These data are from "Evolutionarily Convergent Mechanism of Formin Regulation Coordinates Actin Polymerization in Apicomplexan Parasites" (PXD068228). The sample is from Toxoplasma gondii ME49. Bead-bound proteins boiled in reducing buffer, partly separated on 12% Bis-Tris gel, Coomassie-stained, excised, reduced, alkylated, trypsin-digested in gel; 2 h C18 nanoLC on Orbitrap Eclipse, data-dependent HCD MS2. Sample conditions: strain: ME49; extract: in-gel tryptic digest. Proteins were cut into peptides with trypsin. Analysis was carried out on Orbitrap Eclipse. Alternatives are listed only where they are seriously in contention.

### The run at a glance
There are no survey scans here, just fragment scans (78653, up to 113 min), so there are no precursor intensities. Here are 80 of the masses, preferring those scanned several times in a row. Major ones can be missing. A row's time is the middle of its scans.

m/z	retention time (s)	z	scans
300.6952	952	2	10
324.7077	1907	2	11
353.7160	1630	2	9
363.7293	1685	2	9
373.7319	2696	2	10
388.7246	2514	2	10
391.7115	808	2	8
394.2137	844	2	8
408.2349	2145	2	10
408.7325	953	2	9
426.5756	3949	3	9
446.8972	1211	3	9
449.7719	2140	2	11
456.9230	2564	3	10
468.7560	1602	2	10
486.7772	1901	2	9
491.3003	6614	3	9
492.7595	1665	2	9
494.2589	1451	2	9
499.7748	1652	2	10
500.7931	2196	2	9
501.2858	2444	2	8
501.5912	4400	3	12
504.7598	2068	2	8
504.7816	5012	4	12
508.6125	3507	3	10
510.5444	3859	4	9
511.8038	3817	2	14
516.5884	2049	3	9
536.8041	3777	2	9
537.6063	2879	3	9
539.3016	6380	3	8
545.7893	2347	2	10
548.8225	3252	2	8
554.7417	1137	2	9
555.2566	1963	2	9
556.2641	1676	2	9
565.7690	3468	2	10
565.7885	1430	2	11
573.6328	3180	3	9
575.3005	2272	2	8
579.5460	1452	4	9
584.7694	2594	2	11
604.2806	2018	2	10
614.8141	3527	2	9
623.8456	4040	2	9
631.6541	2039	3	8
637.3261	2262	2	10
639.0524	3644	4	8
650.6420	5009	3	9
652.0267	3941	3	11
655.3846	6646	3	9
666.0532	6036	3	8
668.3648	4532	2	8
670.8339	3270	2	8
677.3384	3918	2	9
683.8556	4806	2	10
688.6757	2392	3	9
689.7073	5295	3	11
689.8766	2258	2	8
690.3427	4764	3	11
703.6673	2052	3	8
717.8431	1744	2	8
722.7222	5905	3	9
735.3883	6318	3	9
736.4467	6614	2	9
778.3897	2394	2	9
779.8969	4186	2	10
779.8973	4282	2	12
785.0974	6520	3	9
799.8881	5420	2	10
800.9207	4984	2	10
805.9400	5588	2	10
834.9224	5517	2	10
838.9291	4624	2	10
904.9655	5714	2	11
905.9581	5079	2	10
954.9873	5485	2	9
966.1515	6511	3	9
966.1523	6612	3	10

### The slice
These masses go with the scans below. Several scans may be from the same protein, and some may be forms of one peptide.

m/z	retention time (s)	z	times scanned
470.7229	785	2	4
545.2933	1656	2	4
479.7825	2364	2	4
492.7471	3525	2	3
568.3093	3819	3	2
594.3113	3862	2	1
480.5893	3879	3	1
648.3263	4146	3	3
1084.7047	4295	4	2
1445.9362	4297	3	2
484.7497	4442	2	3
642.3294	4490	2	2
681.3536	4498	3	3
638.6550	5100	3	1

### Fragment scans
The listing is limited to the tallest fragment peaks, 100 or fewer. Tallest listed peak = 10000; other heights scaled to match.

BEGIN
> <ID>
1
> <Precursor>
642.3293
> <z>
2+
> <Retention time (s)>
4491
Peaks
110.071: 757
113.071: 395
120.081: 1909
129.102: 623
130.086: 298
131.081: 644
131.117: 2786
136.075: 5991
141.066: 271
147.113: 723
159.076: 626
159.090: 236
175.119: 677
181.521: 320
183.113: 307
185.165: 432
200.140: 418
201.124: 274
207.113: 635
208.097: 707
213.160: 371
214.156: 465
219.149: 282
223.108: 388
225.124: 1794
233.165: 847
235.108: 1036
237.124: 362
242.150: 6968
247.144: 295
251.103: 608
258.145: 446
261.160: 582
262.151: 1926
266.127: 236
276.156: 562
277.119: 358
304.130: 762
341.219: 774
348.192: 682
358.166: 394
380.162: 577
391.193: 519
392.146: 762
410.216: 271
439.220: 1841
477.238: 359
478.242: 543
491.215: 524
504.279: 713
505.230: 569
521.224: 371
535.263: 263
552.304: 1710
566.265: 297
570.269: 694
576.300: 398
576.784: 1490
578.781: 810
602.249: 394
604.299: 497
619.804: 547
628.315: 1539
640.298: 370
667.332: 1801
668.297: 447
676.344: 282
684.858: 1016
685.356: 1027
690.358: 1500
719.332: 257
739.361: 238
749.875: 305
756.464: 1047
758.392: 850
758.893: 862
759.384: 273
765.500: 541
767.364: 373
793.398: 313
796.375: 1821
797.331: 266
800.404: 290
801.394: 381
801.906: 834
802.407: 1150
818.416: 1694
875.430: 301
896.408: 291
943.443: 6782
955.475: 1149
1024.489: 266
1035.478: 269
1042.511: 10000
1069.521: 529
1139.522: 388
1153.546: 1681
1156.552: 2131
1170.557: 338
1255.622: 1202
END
Labelled peaks: 147.113 = y1; 276.156 = y2; 439.220 = y3; 552.304 = y4; 667.332 = y5; 796.375 = y6; 943.443 = y7; 1042.511 = y8; 242.150 = b2; 341.219 = b3; 129.102 = y1-H2O; 130.086 = y1-NH3; 258.145 = y2-H2O; 1153.546 = y9-NH3; 576.784 = y9-H2O 2+; 225.124 = b2-NH3; 214.156 = a2; 219.149 = internal VF-CO; 247.144 = internal VF; 277.119 = internal FE; 392.146 = internal FED; 491.215 = internal VFED; 505.230 = internal FEDL; 521.224 = internal EDLY; 120.081 = Imm-F; 136.075 = Imm-Y
Top hit: LQVFEDLYEK, 0.99
From: threonine--tRNA ligase (TGME49_300260, S8EWL8)
Looks chimeric with: GTYSFIVSNHQWLESR, 3+, precursor 641.98. Ions: 159.076 = b2; 175.119 = y1; 262.151 = y2; 391.193 = y3; 504.279 = y4; 690.358 = y5; 818.416 = y6; 955.475 = y7; 1069.521 = y8; 1156.552 = y9; 1255.622 = y10

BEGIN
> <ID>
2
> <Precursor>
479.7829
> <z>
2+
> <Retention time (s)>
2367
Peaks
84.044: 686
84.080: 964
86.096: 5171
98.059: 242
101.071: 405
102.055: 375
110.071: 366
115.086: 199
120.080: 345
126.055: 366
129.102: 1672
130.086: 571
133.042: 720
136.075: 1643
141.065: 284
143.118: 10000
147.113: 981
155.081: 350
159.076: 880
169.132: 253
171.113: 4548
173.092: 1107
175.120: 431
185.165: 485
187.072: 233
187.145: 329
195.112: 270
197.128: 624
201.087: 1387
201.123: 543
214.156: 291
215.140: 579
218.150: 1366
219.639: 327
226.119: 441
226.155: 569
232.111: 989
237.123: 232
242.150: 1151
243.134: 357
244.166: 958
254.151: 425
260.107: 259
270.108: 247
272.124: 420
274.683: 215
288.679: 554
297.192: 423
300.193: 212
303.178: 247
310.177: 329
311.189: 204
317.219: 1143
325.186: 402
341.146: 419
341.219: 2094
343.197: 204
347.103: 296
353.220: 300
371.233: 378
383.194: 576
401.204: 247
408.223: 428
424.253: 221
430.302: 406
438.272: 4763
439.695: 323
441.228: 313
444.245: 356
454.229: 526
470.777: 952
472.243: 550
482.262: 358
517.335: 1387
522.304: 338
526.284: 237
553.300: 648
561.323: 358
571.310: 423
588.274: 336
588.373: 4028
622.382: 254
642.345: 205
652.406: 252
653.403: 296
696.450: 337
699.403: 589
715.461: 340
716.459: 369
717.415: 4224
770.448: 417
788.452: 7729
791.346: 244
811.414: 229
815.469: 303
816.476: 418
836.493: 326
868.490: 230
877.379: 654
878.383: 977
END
Labelled peaks: 147.113 = y1; 218.150 = y2; 317.219 = y3; 430.302 = y4; 517.335 = y5; 588.373 = y6; 717.415 = y7; 788.452 = y8; 171.113 = b2; 242.150 = b3; 642.345 = b7; 129.102 = y1-H2O; 130.086 = y1-NH3; 201.123 = y2-NH3; 300.193 = y3-NH3; 699.403 = y7-H2O; 143.118 = a2; 214.156 = a3; 470.777 = p-H2O 2+; 141.065 = internal AS-H2O; 159.076 = internal AS; 173.092 = internal AE-CO; 201.087 = internal AE; 272.124 = internal AEA; 401.204 = internal EASL; 84.044 = Imm-E-H2O; 84.080 = Imm-K-NH3; 86.096 = Imm-L/I; 102.055 = Imm-E
Top hit: GLAEASLVAK, 0.99
From: threonine--tRNA ligase (TGME49_300260, S8EWL8)

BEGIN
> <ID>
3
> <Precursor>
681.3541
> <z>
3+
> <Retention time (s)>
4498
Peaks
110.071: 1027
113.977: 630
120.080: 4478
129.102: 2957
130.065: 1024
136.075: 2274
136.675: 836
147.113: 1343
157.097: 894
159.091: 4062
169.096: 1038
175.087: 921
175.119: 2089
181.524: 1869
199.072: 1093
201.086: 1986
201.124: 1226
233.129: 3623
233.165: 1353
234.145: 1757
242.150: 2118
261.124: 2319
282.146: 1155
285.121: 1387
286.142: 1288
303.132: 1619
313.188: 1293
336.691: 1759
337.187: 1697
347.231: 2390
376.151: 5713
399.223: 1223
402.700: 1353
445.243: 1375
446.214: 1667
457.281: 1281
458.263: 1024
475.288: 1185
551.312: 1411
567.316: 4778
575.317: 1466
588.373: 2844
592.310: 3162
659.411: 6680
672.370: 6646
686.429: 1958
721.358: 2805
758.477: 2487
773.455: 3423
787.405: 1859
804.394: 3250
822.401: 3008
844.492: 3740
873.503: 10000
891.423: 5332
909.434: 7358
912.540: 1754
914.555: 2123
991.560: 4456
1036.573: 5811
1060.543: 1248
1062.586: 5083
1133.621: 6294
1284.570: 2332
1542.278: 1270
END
Labelled peaks: 147.113 = y1; 234.145 = y2; 347.231 = y3; 475.288 = y4; 588.373 = y5; 659.411 = y6; 758.477 = y7; 873.503 = y8; 1036.573 = y9; 1133.621 = y10; 567.316 = y10 2+; 445.243 = b5; 592.310 = b6; 721.358 = b7; 822.401 = b8; 909.434 = b9; 1284.570 = b12; 129.102 = y1-H2O; 457.281 = y4-H2O; 458.263 = y4-NH3; 804.394 = b8-H2O; 402.700 = b8-H2O 2+; 891.423 = b9-H2O; 446.214 = b9-H2O 2+; 201.124 = internal IS; 233.129 = internal PY-CO; 242.150 = internal LQ; 261.124 = internal PY; 286.142 = internal TSP; 313.188 = internal ALQ; 376.151 = internal PYD; 399.223 = internal DVAL; 120.080 = Imm-F; 136.075 = Imm-Y
Top hit: KSGTAFETSPYDVALQISK, 0.99
From: threonine--tRNA ligase (TGME49_300260, S8EWL8)

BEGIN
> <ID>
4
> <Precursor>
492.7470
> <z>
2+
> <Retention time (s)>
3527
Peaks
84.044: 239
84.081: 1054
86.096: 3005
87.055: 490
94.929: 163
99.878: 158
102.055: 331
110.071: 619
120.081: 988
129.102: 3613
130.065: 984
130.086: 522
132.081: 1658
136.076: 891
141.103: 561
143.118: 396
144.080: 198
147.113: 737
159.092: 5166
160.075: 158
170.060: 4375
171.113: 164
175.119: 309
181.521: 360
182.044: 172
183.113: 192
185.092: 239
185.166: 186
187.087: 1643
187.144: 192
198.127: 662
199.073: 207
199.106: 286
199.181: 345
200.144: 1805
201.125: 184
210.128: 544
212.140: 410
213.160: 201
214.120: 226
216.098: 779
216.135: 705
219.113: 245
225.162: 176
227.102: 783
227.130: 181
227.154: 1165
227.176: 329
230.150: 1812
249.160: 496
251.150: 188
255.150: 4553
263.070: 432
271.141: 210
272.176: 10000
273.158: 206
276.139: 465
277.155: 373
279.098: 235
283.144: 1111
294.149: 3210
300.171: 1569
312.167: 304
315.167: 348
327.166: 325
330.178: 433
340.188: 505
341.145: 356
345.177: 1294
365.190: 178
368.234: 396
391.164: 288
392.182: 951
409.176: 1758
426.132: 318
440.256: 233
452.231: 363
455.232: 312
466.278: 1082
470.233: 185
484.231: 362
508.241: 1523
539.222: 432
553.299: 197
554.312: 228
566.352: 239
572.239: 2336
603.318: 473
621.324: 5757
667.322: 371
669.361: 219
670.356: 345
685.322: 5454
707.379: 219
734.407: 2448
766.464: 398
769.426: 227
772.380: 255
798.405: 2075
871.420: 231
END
Labelled peaks: 147.113 = y1; 294.149 = y2; 409.176 = y3; 572.239 = y4; 685.322 = y5; 798.405 = y6; 300.171 = b2; 129.102 = y1-H2O; 130.086 = y1-NH3; 230.150 = y2-CH4SO; 276.139 = y2-H2O; 345.177 = y3-CH4SO; 391.164 = y3-H2O; 508.241 = y4-CH4SO; 621.324 = y5-CH4SO; 734.407 = y6-CH4SO; 272.176 = a2; 484.231 = p-NH3 2+; 392.182 = internal LYD; 426.132 = internal YDM[Oxidation]; 84.081 = Imm-K-NH3; 86.096 = Imm-L/I; 136.076 = Imm-Y; 159.092 = Imm-W
Top hit: WILYDM[Oxidation]K, 0.99
From: threonine--tRNA ligase (TGME49_300260, S8EWL8)

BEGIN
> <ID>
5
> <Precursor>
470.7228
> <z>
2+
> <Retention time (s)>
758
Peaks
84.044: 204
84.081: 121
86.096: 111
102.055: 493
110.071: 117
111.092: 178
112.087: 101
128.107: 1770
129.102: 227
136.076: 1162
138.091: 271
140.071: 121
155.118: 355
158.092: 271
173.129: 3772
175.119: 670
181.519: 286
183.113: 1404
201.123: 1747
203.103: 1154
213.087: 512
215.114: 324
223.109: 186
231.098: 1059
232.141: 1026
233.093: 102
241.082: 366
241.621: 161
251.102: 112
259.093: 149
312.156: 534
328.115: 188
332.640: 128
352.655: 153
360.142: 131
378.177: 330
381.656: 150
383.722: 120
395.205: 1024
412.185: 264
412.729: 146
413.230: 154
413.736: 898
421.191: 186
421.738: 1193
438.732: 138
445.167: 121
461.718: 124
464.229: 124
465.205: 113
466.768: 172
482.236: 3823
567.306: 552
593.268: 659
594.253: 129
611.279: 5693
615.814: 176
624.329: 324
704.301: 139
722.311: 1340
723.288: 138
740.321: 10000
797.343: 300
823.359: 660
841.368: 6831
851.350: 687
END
Labelled peaks: 175.119 = y1; 232.141 = y2; 395.205 = y3; 482.236 = y4; 241.621 = y4 2+; 611.279 = y5; 740.321 = y6; 841.368 = y7; 421.191 = y7 2+; 201.123 = b2; 158.092 = y1-NH3; 215.114 = y2-NH3; 378.177 = y3-NH3; 464.229 = y4-H2O; 465.205 = y4-NH3; 593.268 = y5-H2O; 594.253 = y5-NH3; 722.311 = y6-H2O; 723.288 = y6-NH3; 823.359 = y7-H2O; 412.185 = y7-H2O 2+; 183.113 = b2-H2O; 312.156 = b3-H2O; 173.129 = a2; 461.718 = p-H2O 2+; 203.103 = internal TE-CO; 213.087 = internal TE-H2O; 223.109 = internal SY-CO; 231.098 = internal TE; 233.093 = internal SY-H2O; 241.082 = internal EE-H2O; 251.102 = internal SY; 259.093 = internal EE; 360.142 = internal TEE; 84.044 = Imm-E-H2O; 102.055 = Imm-E; 112.087 = Imm-R-NH3; 136.076 = Imm-Y
Top hit: VTEESYGR, 0.99
From: threonine--tRNA ligase (TGME49_300260, S8EWL8)

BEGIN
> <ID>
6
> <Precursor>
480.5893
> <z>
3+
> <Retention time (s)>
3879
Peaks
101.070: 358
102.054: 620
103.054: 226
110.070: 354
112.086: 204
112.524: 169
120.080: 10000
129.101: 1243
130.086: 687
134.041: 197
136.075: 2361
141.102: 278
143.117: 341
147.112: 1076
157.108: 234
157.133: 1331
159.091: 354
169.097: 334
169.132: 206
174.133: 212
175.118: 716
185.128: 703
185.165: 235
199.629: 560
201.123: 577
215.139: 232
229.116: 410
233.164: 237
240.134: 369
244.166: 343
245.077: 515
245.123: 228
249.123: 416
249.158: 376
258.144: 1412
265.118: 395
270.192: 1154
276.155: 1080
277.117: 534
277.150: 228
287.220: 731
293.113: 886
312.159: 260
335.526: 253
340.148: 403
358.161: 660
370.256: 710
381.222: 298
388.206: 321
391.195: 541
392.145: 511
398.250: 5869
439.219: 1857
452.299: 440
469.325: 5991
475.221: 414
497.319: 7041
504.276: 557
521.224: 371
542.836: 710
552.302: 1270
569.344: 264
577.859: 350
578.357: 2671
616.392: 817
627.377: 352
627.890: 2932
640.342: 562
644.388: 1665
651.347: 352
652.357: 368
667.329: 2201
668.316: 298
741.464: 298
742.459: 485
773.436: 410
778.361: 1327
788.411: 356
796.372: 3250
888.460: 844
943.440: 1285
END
Compared with scan 1, the neutral mass is about 156.10 Da heavier. The peaks in common include that scan's y1, y2, y3, y4, y5, y6 and y7. Shifted by that mass: scan 1's b2 to 398.250 (b3 here), b3 to 497.319 (b4 here).
Labelled peaks: 147.112 = y1; 276.155 = y2; 439.219 = y3; 552.302 = y4; 667.329 = y5; 796.372 = y6; 943.440 = y7; 270.192 = b2; 398.250 = b3; 199.629 = b3 2+; 497.319 = b4; 644.388 = b5; 773.436 = b6; 888.460 = b7; 129.101 = y1-H2O; 130.086 = y1-NH3; 258.144 = y2-H2O; 778.361 = y6-H2O; 381.222 = b3-NH3; 370.256 = a3; 469.325 = a4; 616.392 = a5; 201.123 = internal DL-CO; 229.116 = internal DL; 245.077 = internal ED; 249.123 = internal FE-CO; 265.118 = internal YE-CO; 277.117 = internal FE; 293.113 = internal YE; 340.148 = internal EDL-H2O; 358.161 = internal EDL; 392.145 = internal FED; 521.224 = internal EDLY; 101.070 = Imm-Q; 102.054 = Imm-E; 112.086 = Imm-R-NH3; 120.080 = Imm-F; 136.075 = Imm-Y
Top hit: RLQVFEDLYEK, 0.99
From: threonine--tRNA ligase (TGME49_300260, S8EWL8)
Looks chimeric with: RLEPSGFFLESR, 3+, precursor 479.92. Ions: 175.118 = y1; 391.195 = y3; 504.276 = y4; 640.342 = b6; 651.347 = y5

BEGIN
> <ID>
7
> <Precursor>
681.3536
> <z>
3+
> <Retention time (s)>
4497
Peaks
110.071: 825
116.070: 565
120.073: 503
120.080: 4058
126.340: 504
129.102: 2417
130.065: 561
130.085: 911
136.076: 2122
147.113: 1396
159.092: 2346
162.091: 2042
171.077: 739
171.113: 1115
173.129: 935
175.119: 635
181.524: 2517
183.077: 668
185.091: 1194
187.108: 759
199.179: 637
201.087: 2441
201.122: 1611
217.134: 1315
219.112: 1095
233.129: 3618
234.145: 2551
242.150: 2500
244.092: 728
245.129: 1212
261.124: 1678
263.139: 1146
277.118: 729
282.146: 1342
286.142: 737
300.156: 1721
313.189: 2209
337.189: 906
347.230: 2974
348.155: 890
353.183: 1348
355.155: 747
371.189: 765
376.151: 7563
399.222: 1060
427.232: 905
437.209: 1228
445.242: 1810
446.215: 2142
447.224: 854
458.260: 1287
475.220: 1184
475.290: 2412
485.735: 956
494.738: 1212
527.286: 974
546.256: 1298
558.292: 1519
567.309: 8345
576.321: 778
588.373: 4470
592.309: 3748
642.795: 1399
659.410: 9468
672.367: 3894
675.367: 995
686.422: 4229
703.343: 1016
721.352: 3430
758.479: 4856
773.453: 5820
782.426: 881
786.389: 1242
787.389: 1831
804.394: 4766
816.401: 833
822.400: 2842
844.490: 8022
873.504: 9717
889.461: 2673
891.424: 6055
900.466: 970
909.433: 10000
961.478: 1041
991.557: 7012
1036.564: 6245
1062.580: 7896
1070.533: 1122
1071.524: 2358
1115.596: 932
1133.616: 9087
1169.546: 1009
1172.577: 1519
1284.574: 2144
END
Same precursor as scan 3 and at about the same time. The peaks in common include scan 3's y4, y5, y6, y7, y8, y9, y10 and y10 2+.
Labelled peaks: 147.113 = y1; 234.145 = y2; 347.230 = y3; 475.290 = y4; 588.373 = y5; 659.410 = y6; 758.479 = y7; 873.504 = y8; 1036.564 = y9; 1133.616 = y10; 567.309 = y10 2+; 445.242 = b5; 592.309 = b6; 721.352 = b7; 822.400 = b8; 909.433 = b9; 1169.546 = b11; 1284.574 = b12; 642.795 = b12 2+; 129.102 = y1-H2O; 130.085 = y1-NH3; 458.260 = y4-NH3; 427.232 = b5-H2O; 703.343 = b7-H2O; 804.394 = b8-H2O; 891.424 = b9-H2O; 446.215 = b9-H2O 2+; 494.738 = b10-H2O 2+; 171.113 = internal VA; 173.129 = internal IS-CO; 185.091 = internal SP; 201.122 = internal IS; 219.112 = internal AF; 233.129 = internal PY-CO; 242.150 = internal LQ; 261.124 = internal PY; 277.118 = internal FE; 286.142 = internal TSP; 313.189 = internal ALQ; 348.155 = internal AFE; 376.151 = internal PYD; 399.222 = internal DVAL; 475.220 = internal PYDV; 546.256 = internal PYDVA; 120.080 = Imm-F; 136.076 = Imm-Y
Top hit: KSGTAFETSPYDVALQISK, 0.99
From: threonine--tRNA ligase (TGME49_300260, S8EWL8)

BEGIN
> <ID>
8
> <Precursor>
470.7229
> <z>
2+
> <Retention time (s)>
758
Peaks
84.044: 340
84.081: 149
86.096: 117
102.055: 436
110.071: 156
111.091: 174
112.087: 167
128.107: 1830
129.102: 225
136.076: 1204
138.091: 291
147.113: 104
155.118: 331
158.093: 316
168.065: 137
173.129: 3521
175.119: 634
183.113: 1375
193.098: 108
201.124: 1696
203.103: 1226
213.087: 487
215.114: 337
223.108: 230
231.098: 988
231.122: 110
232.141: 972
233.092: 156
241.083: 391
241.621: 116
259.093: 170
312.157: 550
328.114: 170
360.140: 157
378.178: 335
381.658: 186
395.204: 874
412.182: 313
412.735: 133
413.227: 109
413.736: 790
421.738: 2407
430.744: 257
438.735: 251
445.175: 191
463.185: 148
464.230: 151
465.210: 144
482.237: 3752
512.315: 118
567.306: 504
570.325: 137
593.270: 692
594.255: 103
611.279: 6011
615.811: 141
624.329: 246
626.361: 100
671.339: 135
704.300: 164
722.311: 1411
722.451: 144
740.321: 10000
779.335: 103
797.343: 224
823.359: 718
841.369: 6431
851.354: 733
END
Same precursor as scan 5 and at about the same time. The peaks in common include scan 5's y1, y2, y3, y4, y4 2+, y5, y6 and y7.
Labelled peaks: 175.119 = y1; 232.141 = y2; 395.204 = y3; 482.237 = y4; 241.621 = y4 2+; 611.279 = y5; 740.321 = y6; 841.369 = y7; 201.124 = b2; 158.093 = y1-NH3; 215.114 = y2-NH3; 378.178 = y3-NH3; 464.230 = y4-H2O; 465.210 = y4-NH3; 593.270 = y5-H2O; 594.255 = y5-NH3; 722.311 = y6-H2O; 823.359 = y7-H2O; 412.182 = y7-H2O 2+; 183.113 = b2-H2O; 312.157 = b3-H2O; 173.129 = a2; 203.103 = internal TE-CO; 213.087 = internal TE-H2O; 231.098 = internal TE; 241.083 = internal EE-H2O; 259.093 = internal EE; 360.140 = internal TEE; 84.044 = Imm-E-H2O; 102.055 = Imm-E; 112.087 = Imm-R-NH3; 136.076 = Imm-Y
Top hit: VTEESYGR, 0.99
From: threonine--tRNA ligase (TGME49_300260, S8EWL8)

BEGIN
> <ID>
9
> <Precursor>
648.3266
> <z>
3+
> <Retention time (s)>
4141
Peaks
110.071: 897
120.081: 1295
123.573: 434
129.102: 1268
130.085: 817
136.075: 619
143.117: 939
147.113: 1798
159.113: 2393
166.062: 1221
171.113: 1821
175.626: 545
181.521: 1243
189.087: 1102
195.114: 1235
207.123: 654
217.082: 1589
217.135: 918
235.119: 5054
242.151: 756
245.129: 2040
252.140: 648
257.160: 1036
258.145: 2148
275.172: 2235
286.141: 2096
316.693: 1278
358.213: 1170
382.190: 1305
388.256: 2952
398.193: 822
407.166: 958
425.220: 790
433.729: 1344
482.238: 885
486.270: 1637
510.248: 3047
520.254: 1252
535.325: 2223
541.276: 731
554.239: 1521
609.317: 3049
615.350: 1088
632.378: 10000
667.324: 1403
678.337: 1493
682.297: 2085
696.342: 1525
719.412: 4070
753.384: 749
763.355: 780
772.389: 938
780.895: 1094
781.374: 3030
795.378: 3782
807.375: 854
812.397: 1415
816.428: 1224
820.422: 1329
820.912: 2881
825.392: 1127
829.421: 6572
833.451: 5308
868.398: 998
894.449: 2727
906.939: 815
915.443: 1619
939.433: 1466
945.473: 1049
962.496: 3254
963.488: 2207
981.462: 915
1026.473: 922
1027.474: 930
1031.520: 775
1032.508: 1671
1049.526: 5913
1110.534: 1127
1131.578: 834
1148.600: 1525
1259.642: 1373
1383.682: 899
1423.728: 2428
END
Labelled peaks: 147.113 = y1; 275.172 = y2; 388.256 = y3; 535.325 = y4; 632.378 = y5; 316.693 = y5 2+; 719.412 = y6; 833.451 = y7; 962.496 = y8; 1049.526 = y9; 1148.600 = y10; 1423.728 = y12; 780.895 = y13 2+; 829.421 = y14 2+; 915.443 = y16 2+; 171.113 = b2; 286.141 = b3; 520.254 = b5; 667.324 = b6; 795.378 = b7; 398.193 = b7 2+; 894.449 = b8; 1110.534 = b10; 129.102 = y1-H2O; 130.085 = y1-NH3; 257.160 = y2-H2O; 615.350 = y5-NH3; 816.428 = y7-NH3; 945.473 = y8-NH3; 1031.520 = y9-H2O; 1032.508 = y9-NH3; 1131.578 = y10-NH3; 1259.642 = y11-NH3; 772.389 = y13-NH3 2+; 820.422 = y14-H2O 2+; 820.912 = y14-NH3 2+; 906.939 = y16-NH3 2+; 482.238 = b9-H2O 2+; 143.117 = a2; 258.145 = a3; 189.087 = internal SE-CO; 207.123 = internal PH-CO; 217.082 = internal SE; 217.135 = internal PF-CO; 235.119 = internal PH; 242.151 = internal LQ; 245.129 = internal PF; 358.213 = internal PFL; 382.190 = internal PHF; 407.166 = internal GDPH; 486.270 = internal PFLQ; 510.248 = internal PHFQ; 609.317 = internal PHFQV; 110.071 = Imm-H; 120.081 = Imm-F
Top hit: IGDPHFQVSENSPFLQK, 0.99
From: threonine--tRNA ligase (TGME49_300260, S8EWL8)

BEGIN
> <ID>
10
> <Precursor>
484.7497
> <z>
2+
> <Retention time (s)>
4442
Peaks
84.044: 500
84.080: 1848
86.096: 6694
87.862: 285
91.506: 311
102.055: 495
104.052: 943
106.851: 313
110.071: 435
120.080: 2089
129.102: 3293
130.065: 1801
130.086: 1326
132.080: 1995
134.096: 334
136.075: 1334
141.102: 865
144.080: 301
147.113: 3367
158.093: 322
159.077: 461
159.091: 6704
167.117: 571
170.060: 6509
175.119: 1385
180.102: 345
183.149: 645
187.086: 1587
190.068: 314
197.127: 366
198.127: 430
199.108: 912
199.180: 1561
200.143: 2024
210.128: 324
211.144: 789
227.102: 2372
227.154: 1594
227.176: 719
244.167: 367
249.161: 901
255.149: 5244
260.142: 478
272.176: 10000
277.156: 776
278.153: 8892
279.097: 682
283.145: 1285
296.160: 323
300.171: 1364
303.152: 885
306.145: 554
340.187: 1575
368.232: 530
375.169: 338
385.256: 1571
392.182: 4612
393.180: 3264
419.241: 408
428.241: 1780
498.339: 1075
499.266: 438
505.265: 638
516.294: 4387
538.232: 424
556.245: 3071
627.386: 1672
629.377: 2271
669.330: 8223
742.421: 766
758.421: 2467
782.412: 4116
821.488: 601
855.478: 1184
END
Relative to scan 4, this peptide measures about 15.99 Da lighter. Recurring here: scan 4's b2 and y1. Moved by the same mass: that scan's y2 to 278.153, y3 to 393.180, y4 to 556.245, y5 to 669.330, y6 to 782.412.
Labelled peaks: 147.113 = y1; 278.153 = y2; 393.180 = y3; 556.245 = y4; 669.330 = y5; 782.412 = y6; 300.171 = b2; 129.102 = y1-H2O; 130.086 = y1-NH3; 260.142 = y2-H2O; 375.169 = y3-H2O; 538.232 = y4-H2O; 272.176 = a2; 385.256 = a3; 199.180 = internal IL-CO; 227.176 = internal IL; 249.161 = internal LY-CO; 277.156 = internal LY; 279.097 = internal YD; 392.182 = internal LYD; 505.265 = internal ILYD; 84.080 = Imm-K-NH3; 86.096 = Imm-L/I; 104.052 = Imm-M; 136.075 = Imm-Y; 159.091 = Imm-W
Top hit: WILYDMK, 0.99
From: threonine--tRNA ligase (TGME49_300260, S8EWL8)

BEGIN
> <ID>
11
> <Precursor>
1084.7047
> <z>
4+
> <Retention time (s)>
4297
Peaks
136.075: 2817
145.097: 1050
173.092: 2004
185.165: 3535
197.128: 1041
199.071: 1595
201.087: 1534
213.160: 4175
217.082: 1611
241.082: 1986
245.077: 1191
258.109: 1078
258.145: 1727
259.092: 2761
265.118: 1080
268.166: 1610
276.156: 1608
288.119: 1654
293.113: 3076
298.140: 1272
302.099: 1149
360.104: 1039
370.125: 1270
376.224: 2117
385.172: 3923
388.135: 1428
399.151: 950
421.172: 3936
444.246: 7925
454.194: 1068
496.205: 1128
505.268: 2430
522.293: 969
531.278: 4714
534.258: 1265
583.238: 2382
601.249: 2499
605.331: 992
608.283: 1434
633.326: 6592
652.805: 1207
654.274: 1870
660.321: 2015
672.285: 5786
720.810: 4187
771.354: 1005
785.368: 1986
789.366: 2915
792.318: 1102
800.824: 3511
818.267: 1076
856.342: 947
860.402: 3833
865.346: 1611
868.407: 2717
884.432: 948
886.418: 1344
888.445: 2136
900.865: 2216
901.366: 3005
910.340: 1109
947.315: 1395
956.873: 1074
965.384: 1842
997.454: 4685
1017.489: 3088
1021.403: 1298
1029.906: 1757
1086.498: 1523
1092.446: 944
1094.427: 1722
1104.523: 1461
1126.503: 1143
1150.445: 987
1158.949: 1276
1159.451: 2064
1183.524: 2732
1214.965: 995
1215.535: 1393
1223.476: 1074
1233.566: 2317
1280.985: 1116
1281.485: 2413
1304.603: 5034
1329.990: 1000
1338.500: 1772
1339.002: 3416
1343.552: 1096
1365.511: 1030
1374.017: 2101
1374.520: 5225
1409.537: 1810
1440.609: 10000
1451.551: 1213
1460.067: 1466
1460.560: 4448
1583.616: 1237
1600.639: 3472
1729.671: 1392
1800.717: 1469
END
Labelled peaks: 276.156 = y2; 444.246 = y4; 531.278 = y5; 660.321 = y6; 789.366 = y7; 860.402 = y8; 997.454 = y9; 1126.503 = y10; 1183.524 = y11; 1343.552 = y12; 672.285 = y12 2+; 1440.609 = y13; 720.810 = y13 2+; 1600.639 = y14; 800.824 = y14 2+; 1729.671 = y15; 865.346 = y15 2+; 1800.717 = y16; 900.865 = y16 2+; 965.384 = y17 2+; 1029.906 = y18 2+; 1094.427 = y19 2+; 1158.949 = y20 2+; 1223.476 = y21 2+; 1280.985 = y22 2+; 1338.500 = y23 2+; 1374.017 = y24 2+; 1409.537 = y25 2+; 1460.067 = y26 2+; 213.160 = b2; 376.224 = b3; 505.268 = b4; 633.326 = b5; 888.445 = b8; 1017.489 = b9; 1104.523 = b10; 1233.566 = b11; 1304.603 = b12; 258.145 = y2-H2O; 771.354 = y7-H2O; 1583.616 = y14-NH3; 792.318 = y14-NH3 2+; 856.342 = y15-H2O 2+; 956.873 = y17-NH3 2+; 1150.445 = y20-NH3 2+; 1214.965 = y21-NH3 2+; 1329.990 = y23-NH3 2+; 1365.511 = y24-NH3 2+; 1451.551 = y26-NH3 2+; 185.165 = a2; 605.331 = a5; 145.097 = internal TA-CO; 173.092 = internal TA; 199.071 = internal ES-H2O; 201.087 = internal AE; 217.082 = internal ES; 241.082 = internal EE-H2O; 245.077 = internal DE; 258.109 = internal EQ; 259.092 = internal EE; 265.118 = internal YE-CO; 288.119 = internal SAE; 293.113 = internal YE; 298.140 = internal PAE; 302.099 = internal ADD; 360.104 = internal DDE; 370.125 = internal EEE-H2O; 385.172 = internal PSAE; 388.135 = internal EEE; 421.172 = internal YEQ; 534.258 = internal LYEQ; 601.249 = internal PSAESE; 136.075 = Imm-Y; 901.366 = y16 2+ 13C; 1159.451 = y20 2+ 13C; 1281.485 = y22 2+ 13C; 1339.002 = y23 2+ 13C; 1374.520 = y24 2+ 13C; 1460.560 = y26 2+ 13C
Top hit: VLYEQPSAESEAITAADDEEEEEAEC[Carbamidomethyl]PC[Carbamidomethyl]GEHAEESPAEK, 0.99
From: threonine--tRNA ligase (TGME49_300260, S8EWL8)

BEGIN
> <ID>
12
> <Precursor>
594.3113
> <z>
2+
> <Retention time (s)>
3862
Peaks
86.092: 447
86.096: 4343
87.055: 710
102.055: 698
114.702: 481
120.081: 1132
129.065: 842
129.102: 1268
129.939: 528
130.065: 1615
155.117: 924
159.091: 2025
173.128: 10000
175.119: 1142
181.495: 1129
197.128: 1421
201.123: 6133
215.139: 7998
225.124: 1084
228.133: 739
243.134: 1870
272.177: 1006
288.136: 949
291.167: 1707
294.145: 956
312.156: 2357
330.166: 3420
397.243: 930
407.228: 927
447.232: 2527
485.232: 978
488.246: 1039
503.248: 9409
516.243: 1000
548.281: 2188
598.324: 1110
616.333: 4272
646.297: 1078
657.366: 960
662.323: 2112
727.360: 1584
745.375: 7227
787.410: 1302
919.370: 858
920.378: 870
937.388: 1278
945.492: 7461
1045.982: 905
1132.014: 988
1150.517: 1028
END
Labelled peaks: 291.167 = y3; 503.248 = y5; 616.333 = y6; 745.375 = y7; 945.492 = y9; 243.134 = b2; 330.166 = b3; 129.102 = y1-H2O; 598.324 = y6-H2O; 727.360 = y7-H2O; 225.124 = b2-H2O; 312.156 = b3-H2O; 102.055 = a1; 215.139 = a2; 173.128 = internal IS-CO; 201.123 = internal IS; 86.096 = Imm-L/I
Top hit: EISIELPDGSK, 0.99
From: threonine--tRNA ligase (TGME49_300260, S8EWL8)

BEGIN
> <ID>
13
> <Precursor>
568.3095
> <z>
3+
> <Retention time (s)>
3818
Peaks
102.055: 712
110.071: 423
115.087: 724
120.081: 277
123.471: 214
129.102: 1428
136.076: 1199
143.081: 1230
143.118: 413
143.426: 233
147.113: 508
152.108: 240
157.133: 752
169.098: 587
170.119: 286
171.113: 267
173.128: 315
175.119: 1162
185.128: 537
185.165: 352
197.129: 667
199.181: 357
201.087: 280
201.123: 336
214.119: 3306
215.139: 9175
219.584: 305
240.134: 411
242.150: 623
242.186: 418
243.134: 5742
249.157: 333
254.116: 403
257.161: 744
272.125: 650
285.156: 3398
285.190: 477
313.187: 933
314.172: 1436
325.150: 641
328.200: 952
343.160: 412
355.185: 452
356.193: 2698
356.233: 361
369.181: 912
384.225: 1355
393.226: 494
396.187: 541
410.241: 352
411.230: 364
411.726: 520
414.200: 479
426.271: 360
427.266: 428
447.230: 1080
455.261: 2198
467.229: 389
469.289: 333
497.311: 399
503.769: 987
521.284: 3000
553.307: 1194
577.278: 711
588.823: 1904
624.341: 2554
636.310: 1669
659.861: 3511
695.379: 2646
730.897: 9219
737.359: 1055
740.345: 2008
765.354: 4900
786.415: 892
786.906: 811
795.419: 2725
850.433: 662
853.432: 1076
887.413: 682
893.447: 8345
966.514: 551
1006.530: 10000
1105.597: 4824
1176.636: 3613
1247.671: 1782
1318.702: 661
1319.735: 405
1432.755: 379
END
Labelled peaks: 175.119 = y1; 393.226 = y3; 521.284 = y4; 636.310 = y5; 765.354 = y6; 893.447 = y7; 447.230 = y7 2+; 1006.530 = y8; 503.769 = y8 2+; 1105.597 = y9; 553.307 = y9 2+; 1176.636 = y10; 588.823 = y10 2+; 1247.671 = y11; 624.341 = y11 2+; 1318.702 = y12; 659.861 = y12 2+; 695.379 = y13 2+; 730.897 = y14 2+; 795.419 = y15 2+; 243.134 = b2; 314.172 = b3; 786.415 = y15-H2O 2+; 786.906 = y15-NH3 2+; 215.139 = a2; 115.087 = internal AA-CO; 143.081 = internal AA; 143.118 = internal AV-CO; 171.113 = internal AV; 201.087 = internal EA; 214.119 = internal AAA; 242.150 = internal AAV; 242.186 = internal IK; 254.116 = internal EAA-H2O; 272.125 = internal EAA; 285.156 = internal AAAA; 313.187 = internal AAAV; 343.160 = internal EAAA; 102.055 = Imm-E; 120.081 = Imm-F
Top hit: LEAAAAAVIKEDQAFR, 0.99
From: threonine--tRNA ligase (TGME49_300260, S8EWL8)

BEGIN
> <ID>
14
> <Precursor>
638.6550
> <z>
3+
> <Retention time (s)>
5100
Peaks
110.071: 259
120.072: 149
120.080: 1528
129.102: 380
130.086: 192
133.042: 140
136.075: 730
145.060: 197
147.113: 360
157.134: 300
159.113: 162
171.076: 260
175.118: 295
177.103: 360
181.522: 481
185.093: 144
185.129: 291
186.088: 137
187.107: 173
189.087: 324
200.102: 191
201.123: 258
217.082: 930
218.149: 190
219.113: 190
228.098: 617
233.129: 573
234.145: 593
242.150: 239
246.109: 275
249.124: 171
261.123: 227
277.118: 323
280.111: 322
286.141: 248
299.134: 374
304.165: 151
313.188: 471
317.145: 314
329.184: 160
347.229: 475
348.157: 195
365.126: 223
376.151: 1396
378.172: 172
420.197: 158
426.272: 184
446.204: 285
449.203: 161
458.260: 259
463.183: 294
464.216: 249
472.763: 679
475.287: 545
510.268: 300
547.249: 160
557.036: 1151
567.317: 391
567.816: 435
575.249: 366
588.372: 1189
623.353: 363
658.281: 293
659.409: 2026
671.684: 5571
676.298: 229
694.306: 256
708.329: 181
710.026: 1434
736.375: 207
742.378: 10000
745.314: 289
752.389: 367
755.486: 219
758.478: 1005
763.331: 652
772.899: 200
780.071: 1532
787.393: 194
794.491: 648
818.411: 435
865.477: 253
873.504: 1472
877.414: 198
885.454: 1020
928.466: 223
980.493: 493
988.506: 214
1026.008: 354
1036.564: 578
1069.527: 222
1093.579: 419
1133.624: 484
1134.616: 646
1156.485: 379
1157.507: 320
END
Relative to scan 7, the neutral mass is about 128.10 Da lighter. Recurring here: that scan's y4, y5, y6, y7, y8, y9, y10 and y10 2+. Shifted by that mass: that scan's b5 to 317.145 (b4 here), b6 to 464.216 (b5 here), b8 to 694.306 (b7 here), b12 to 1156.485 (b11 here).
Labelled peaks: 147.113 = y1; 234.145 = y2; 347.229 = y3; 475.287 = y4; 588.372 = y5; 659.409 = y6; 758.478 = y7; 873.504 = y8; 1036.564 = y9; 1133.624 = y10; 567.317 = y10 2+; 885.454 = y16 2+; 145.060 = b2; 246.109 = b3; 317.145 = b4; 464.216 = b5; 694.306 = b7; 1156.485 = b11; 129.102 = y1-H2O; 130.086 = y1-NH3; 458.260 = y4-NH3; 510.268 = y9-NH3 2+; 228.098 = b3-H2O; 299.134 = b4-H2O; 446.204 = b5-H2O; 575.249 = b6-H2O; 676.298 = b7-H2O; 763.331 = b8-H2O; 286.141 = internal TSP; 313.188 = internal ALQ; 329.184 = internal QIS; 348.157 = internal AFE; 376.151 = internal PYD; 426.272 = internal ALQI; 449.203 = internal TAFE; 463.183 = internal SPYD; 120.080 = Imm-F; 136.075 = Imm-Y; 567.816 = y10 2+ 13C
Top hit: SGTAFETSPYDVALQISK, 0.99
From: threonine--tRNA ligase (TGME49_300260, S8EWL8)

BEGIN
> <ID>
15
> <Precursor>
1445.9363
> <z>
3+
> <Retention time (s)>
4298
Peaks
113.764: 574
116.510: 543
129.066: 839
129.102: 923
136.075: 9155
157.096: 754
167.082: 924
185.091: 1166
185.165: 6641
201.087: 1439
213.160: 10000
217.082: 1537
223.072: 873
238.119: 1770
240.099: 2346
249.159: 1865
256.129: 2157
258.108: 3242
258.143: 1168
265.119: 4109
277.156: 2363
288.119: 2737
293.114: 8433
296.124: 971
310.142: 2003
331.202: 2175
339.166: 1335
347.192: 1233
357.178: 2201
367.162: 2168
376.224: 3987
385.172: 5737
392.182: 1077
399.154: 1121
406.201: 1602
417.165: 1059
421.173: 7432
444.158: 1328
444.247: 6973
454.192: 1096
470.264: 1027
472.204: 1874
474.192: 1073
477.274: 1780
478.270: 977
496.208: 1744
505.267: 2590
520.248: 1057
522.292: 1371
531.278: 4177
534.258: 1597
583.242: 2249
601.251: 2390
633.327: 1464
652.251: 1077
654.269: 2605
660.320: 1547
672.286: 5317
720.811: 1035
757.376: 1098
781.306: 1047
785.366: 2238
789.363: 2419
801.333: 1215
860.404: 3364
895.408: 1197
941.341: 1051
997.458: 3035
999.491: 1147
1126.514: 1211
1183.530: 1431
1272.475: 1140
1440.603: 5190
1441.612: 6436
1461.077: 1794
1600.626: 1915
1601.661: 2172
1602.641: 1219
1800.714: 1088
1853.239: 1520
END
The same neutral mass as scan 11, at another charge and at about the same time. Shared peaks include scan 11's y9, y10, y11, y12 2+, y13, y13 2+, y14 and y16.
Labelled peaks: 347.192 = y3; 444.247 = y4; 531.278 = y5; 660.320 = y6; 789.363 = y7; 860.404 = y8; 997.458 = y9; 1126.514 = y10; 1183.530 = y11; 672.286 = y12 2+; 1440.603 = y13; 720.811 = y13 2+; 1600.626 = y14; 1800.714 = y16; 213.160 = b2; 376.224 = b3; 505.267 = b4; 633.327 = b5; 129.102 = y1-H2O; 258.143 = y2-H2O; 1272.475 = y22-NH3 2+; 999.491 = b9-H2O; 185.165 = a2; 477.274 = a4; 157.096 = internal PS-CO; 167.082 = internal PS-H2O; 185.091 = internal PS; 201.087 = internal AE; 217.082 = internal ES; 238.119 = internal PSA-H2O; 240.099 = internal EQ-H2O; 249.159 = internal LY-CO; 256.129 = internal PSA; 258.108 = internal EQ; 265.119 = internal YE-CO; 277.156 = internal LY; 288.119 = internal SAE; 293.114 = internal YE; 385.172 = internal PSAE; 406.201 = internal LYE; 417.165 = internal AESE; 421.173 = internal YEQ; 444.158 = internal PC[Carbamidomethyl]GE; 472.204 = internal PSAES; 534.258 = internal LYEQ; 601.251 = internal PSAESE; 652.251 = internal PC[Carbamidomethyl]GEHA; 136.075 = Imm-Y; 1441.612 = y13 13C
Top hit: VLYEQPSAESEAITAADDEEEEEAEC[Carbamidomethyl]PC[Carbamidomethyl]GEHAEESPAEK, 0.90
From: threonine--tRNA ligase (TGME49_300260, S8EWL8)

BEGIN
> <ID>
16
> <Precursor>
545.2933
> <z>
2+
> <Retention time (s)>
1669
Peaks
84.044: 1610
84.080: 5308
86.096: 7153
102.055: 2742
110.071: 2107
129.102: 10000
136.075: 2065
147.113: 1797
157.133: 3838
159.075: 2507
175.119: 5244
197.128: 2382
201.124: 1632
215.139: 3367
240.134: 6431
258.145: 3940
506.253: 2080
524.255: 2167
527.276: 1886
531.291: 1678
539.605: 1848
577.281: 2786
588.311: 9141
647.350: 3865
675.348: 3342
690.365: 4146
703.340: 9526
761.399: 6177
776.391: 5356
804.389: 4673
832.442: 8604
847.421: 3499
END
Labelled peaks: 147.113 = y1; 506.253 = y4; 577.281 = y5; 690.365 = y6; 761.399 = y7; 832.442 = y8; 159.075 = b2; 258.145 = b3; 129.102 = y1-H2O; 240.134 = b3-H2O; 84.044 = Imm-E-H2O; 84.080 = Imm-K-NH3; 86.096 = Imm-L/I; 102.055 = Imm-E
Top hit: GTVAALATEEK, 0.99
From: threonine--tRNA ligase (TGME49_300260, S8EWL8)
Looks chimeric with: LRFEEEKDGGGLER, 3+, precursor 545.61. Ions: 175.119 = y1; 531.291 = y5; 588.311 = y6; 675.348 = b5; 703.340 = y7; 804.389 = b6

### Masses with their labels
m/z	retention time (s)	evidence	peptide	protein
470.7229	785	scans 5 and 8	VTEESYGR	threonine--tRNA ligase (S8EWL8)
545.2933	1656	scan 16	GTVAALATEEK	threonine--tRNA ligase (S8EWL8)
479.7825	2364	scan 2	GLAEASLVAK	threonine--tRNA ligase (S8EWL8)
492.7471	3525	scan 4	WILYDM[Oxidation]K	threonine--tRNA ligase (S8EWL8)
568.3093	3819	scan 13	LEAAAAAVIKEDQAFR	threonine--tRNA ligase (S8EWL8)
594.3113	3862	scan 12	EISIELPDGSK	threonine--tRNA ligase (S8EWL8)
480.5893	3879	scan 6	RLQVFEDLYEK	threonine--tRNA ligase (S8EWL8)
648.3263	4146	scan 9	IGDPHFQVSENSPFLQK	threonine--tRNA ligase (S8EWL8)
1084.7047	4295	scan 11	VLYEQPSAESEAITAADDEEEEEAEC[Carbamidomethyl]PC[Carbamidomethyl]GEHAEESPAEK	threonine--tRNA ligase (S8EWL8)
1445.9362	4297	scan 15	VLYEQPSAESEAITAADDEEEEEAEC[Carbamidomethyl]PC[Carbamidomethyl]GEHAEESPAEK	threonine--tRNA ligase (S8EWL8)
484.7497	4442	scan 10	WILYDMK	threonine--tRNA ligase (S8EWL8)
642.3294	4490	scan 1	LQVFEDLYEK	threonine--tRNA ligase (S8EWL8)
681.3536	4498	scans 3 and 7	KSGTAFETSPYDVALQISK	threonine--tRNA ligase (S8EWL8)
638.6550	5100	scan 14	SGTAFETSPYDVALQISK	threonine--tRNA ligase (S8EWL8)

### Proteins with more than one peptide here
- Scans 1, 2, 3, 4, 5, 6, 7, 8, 9, 10, 11, 12, 13, 14, 15 and 16: 12 peptides of threonine--tRNA ligase (TGME49_300260, S8EWL8). These scans cover residues 68-106, 118-203 and 267-290 of its 844 residues.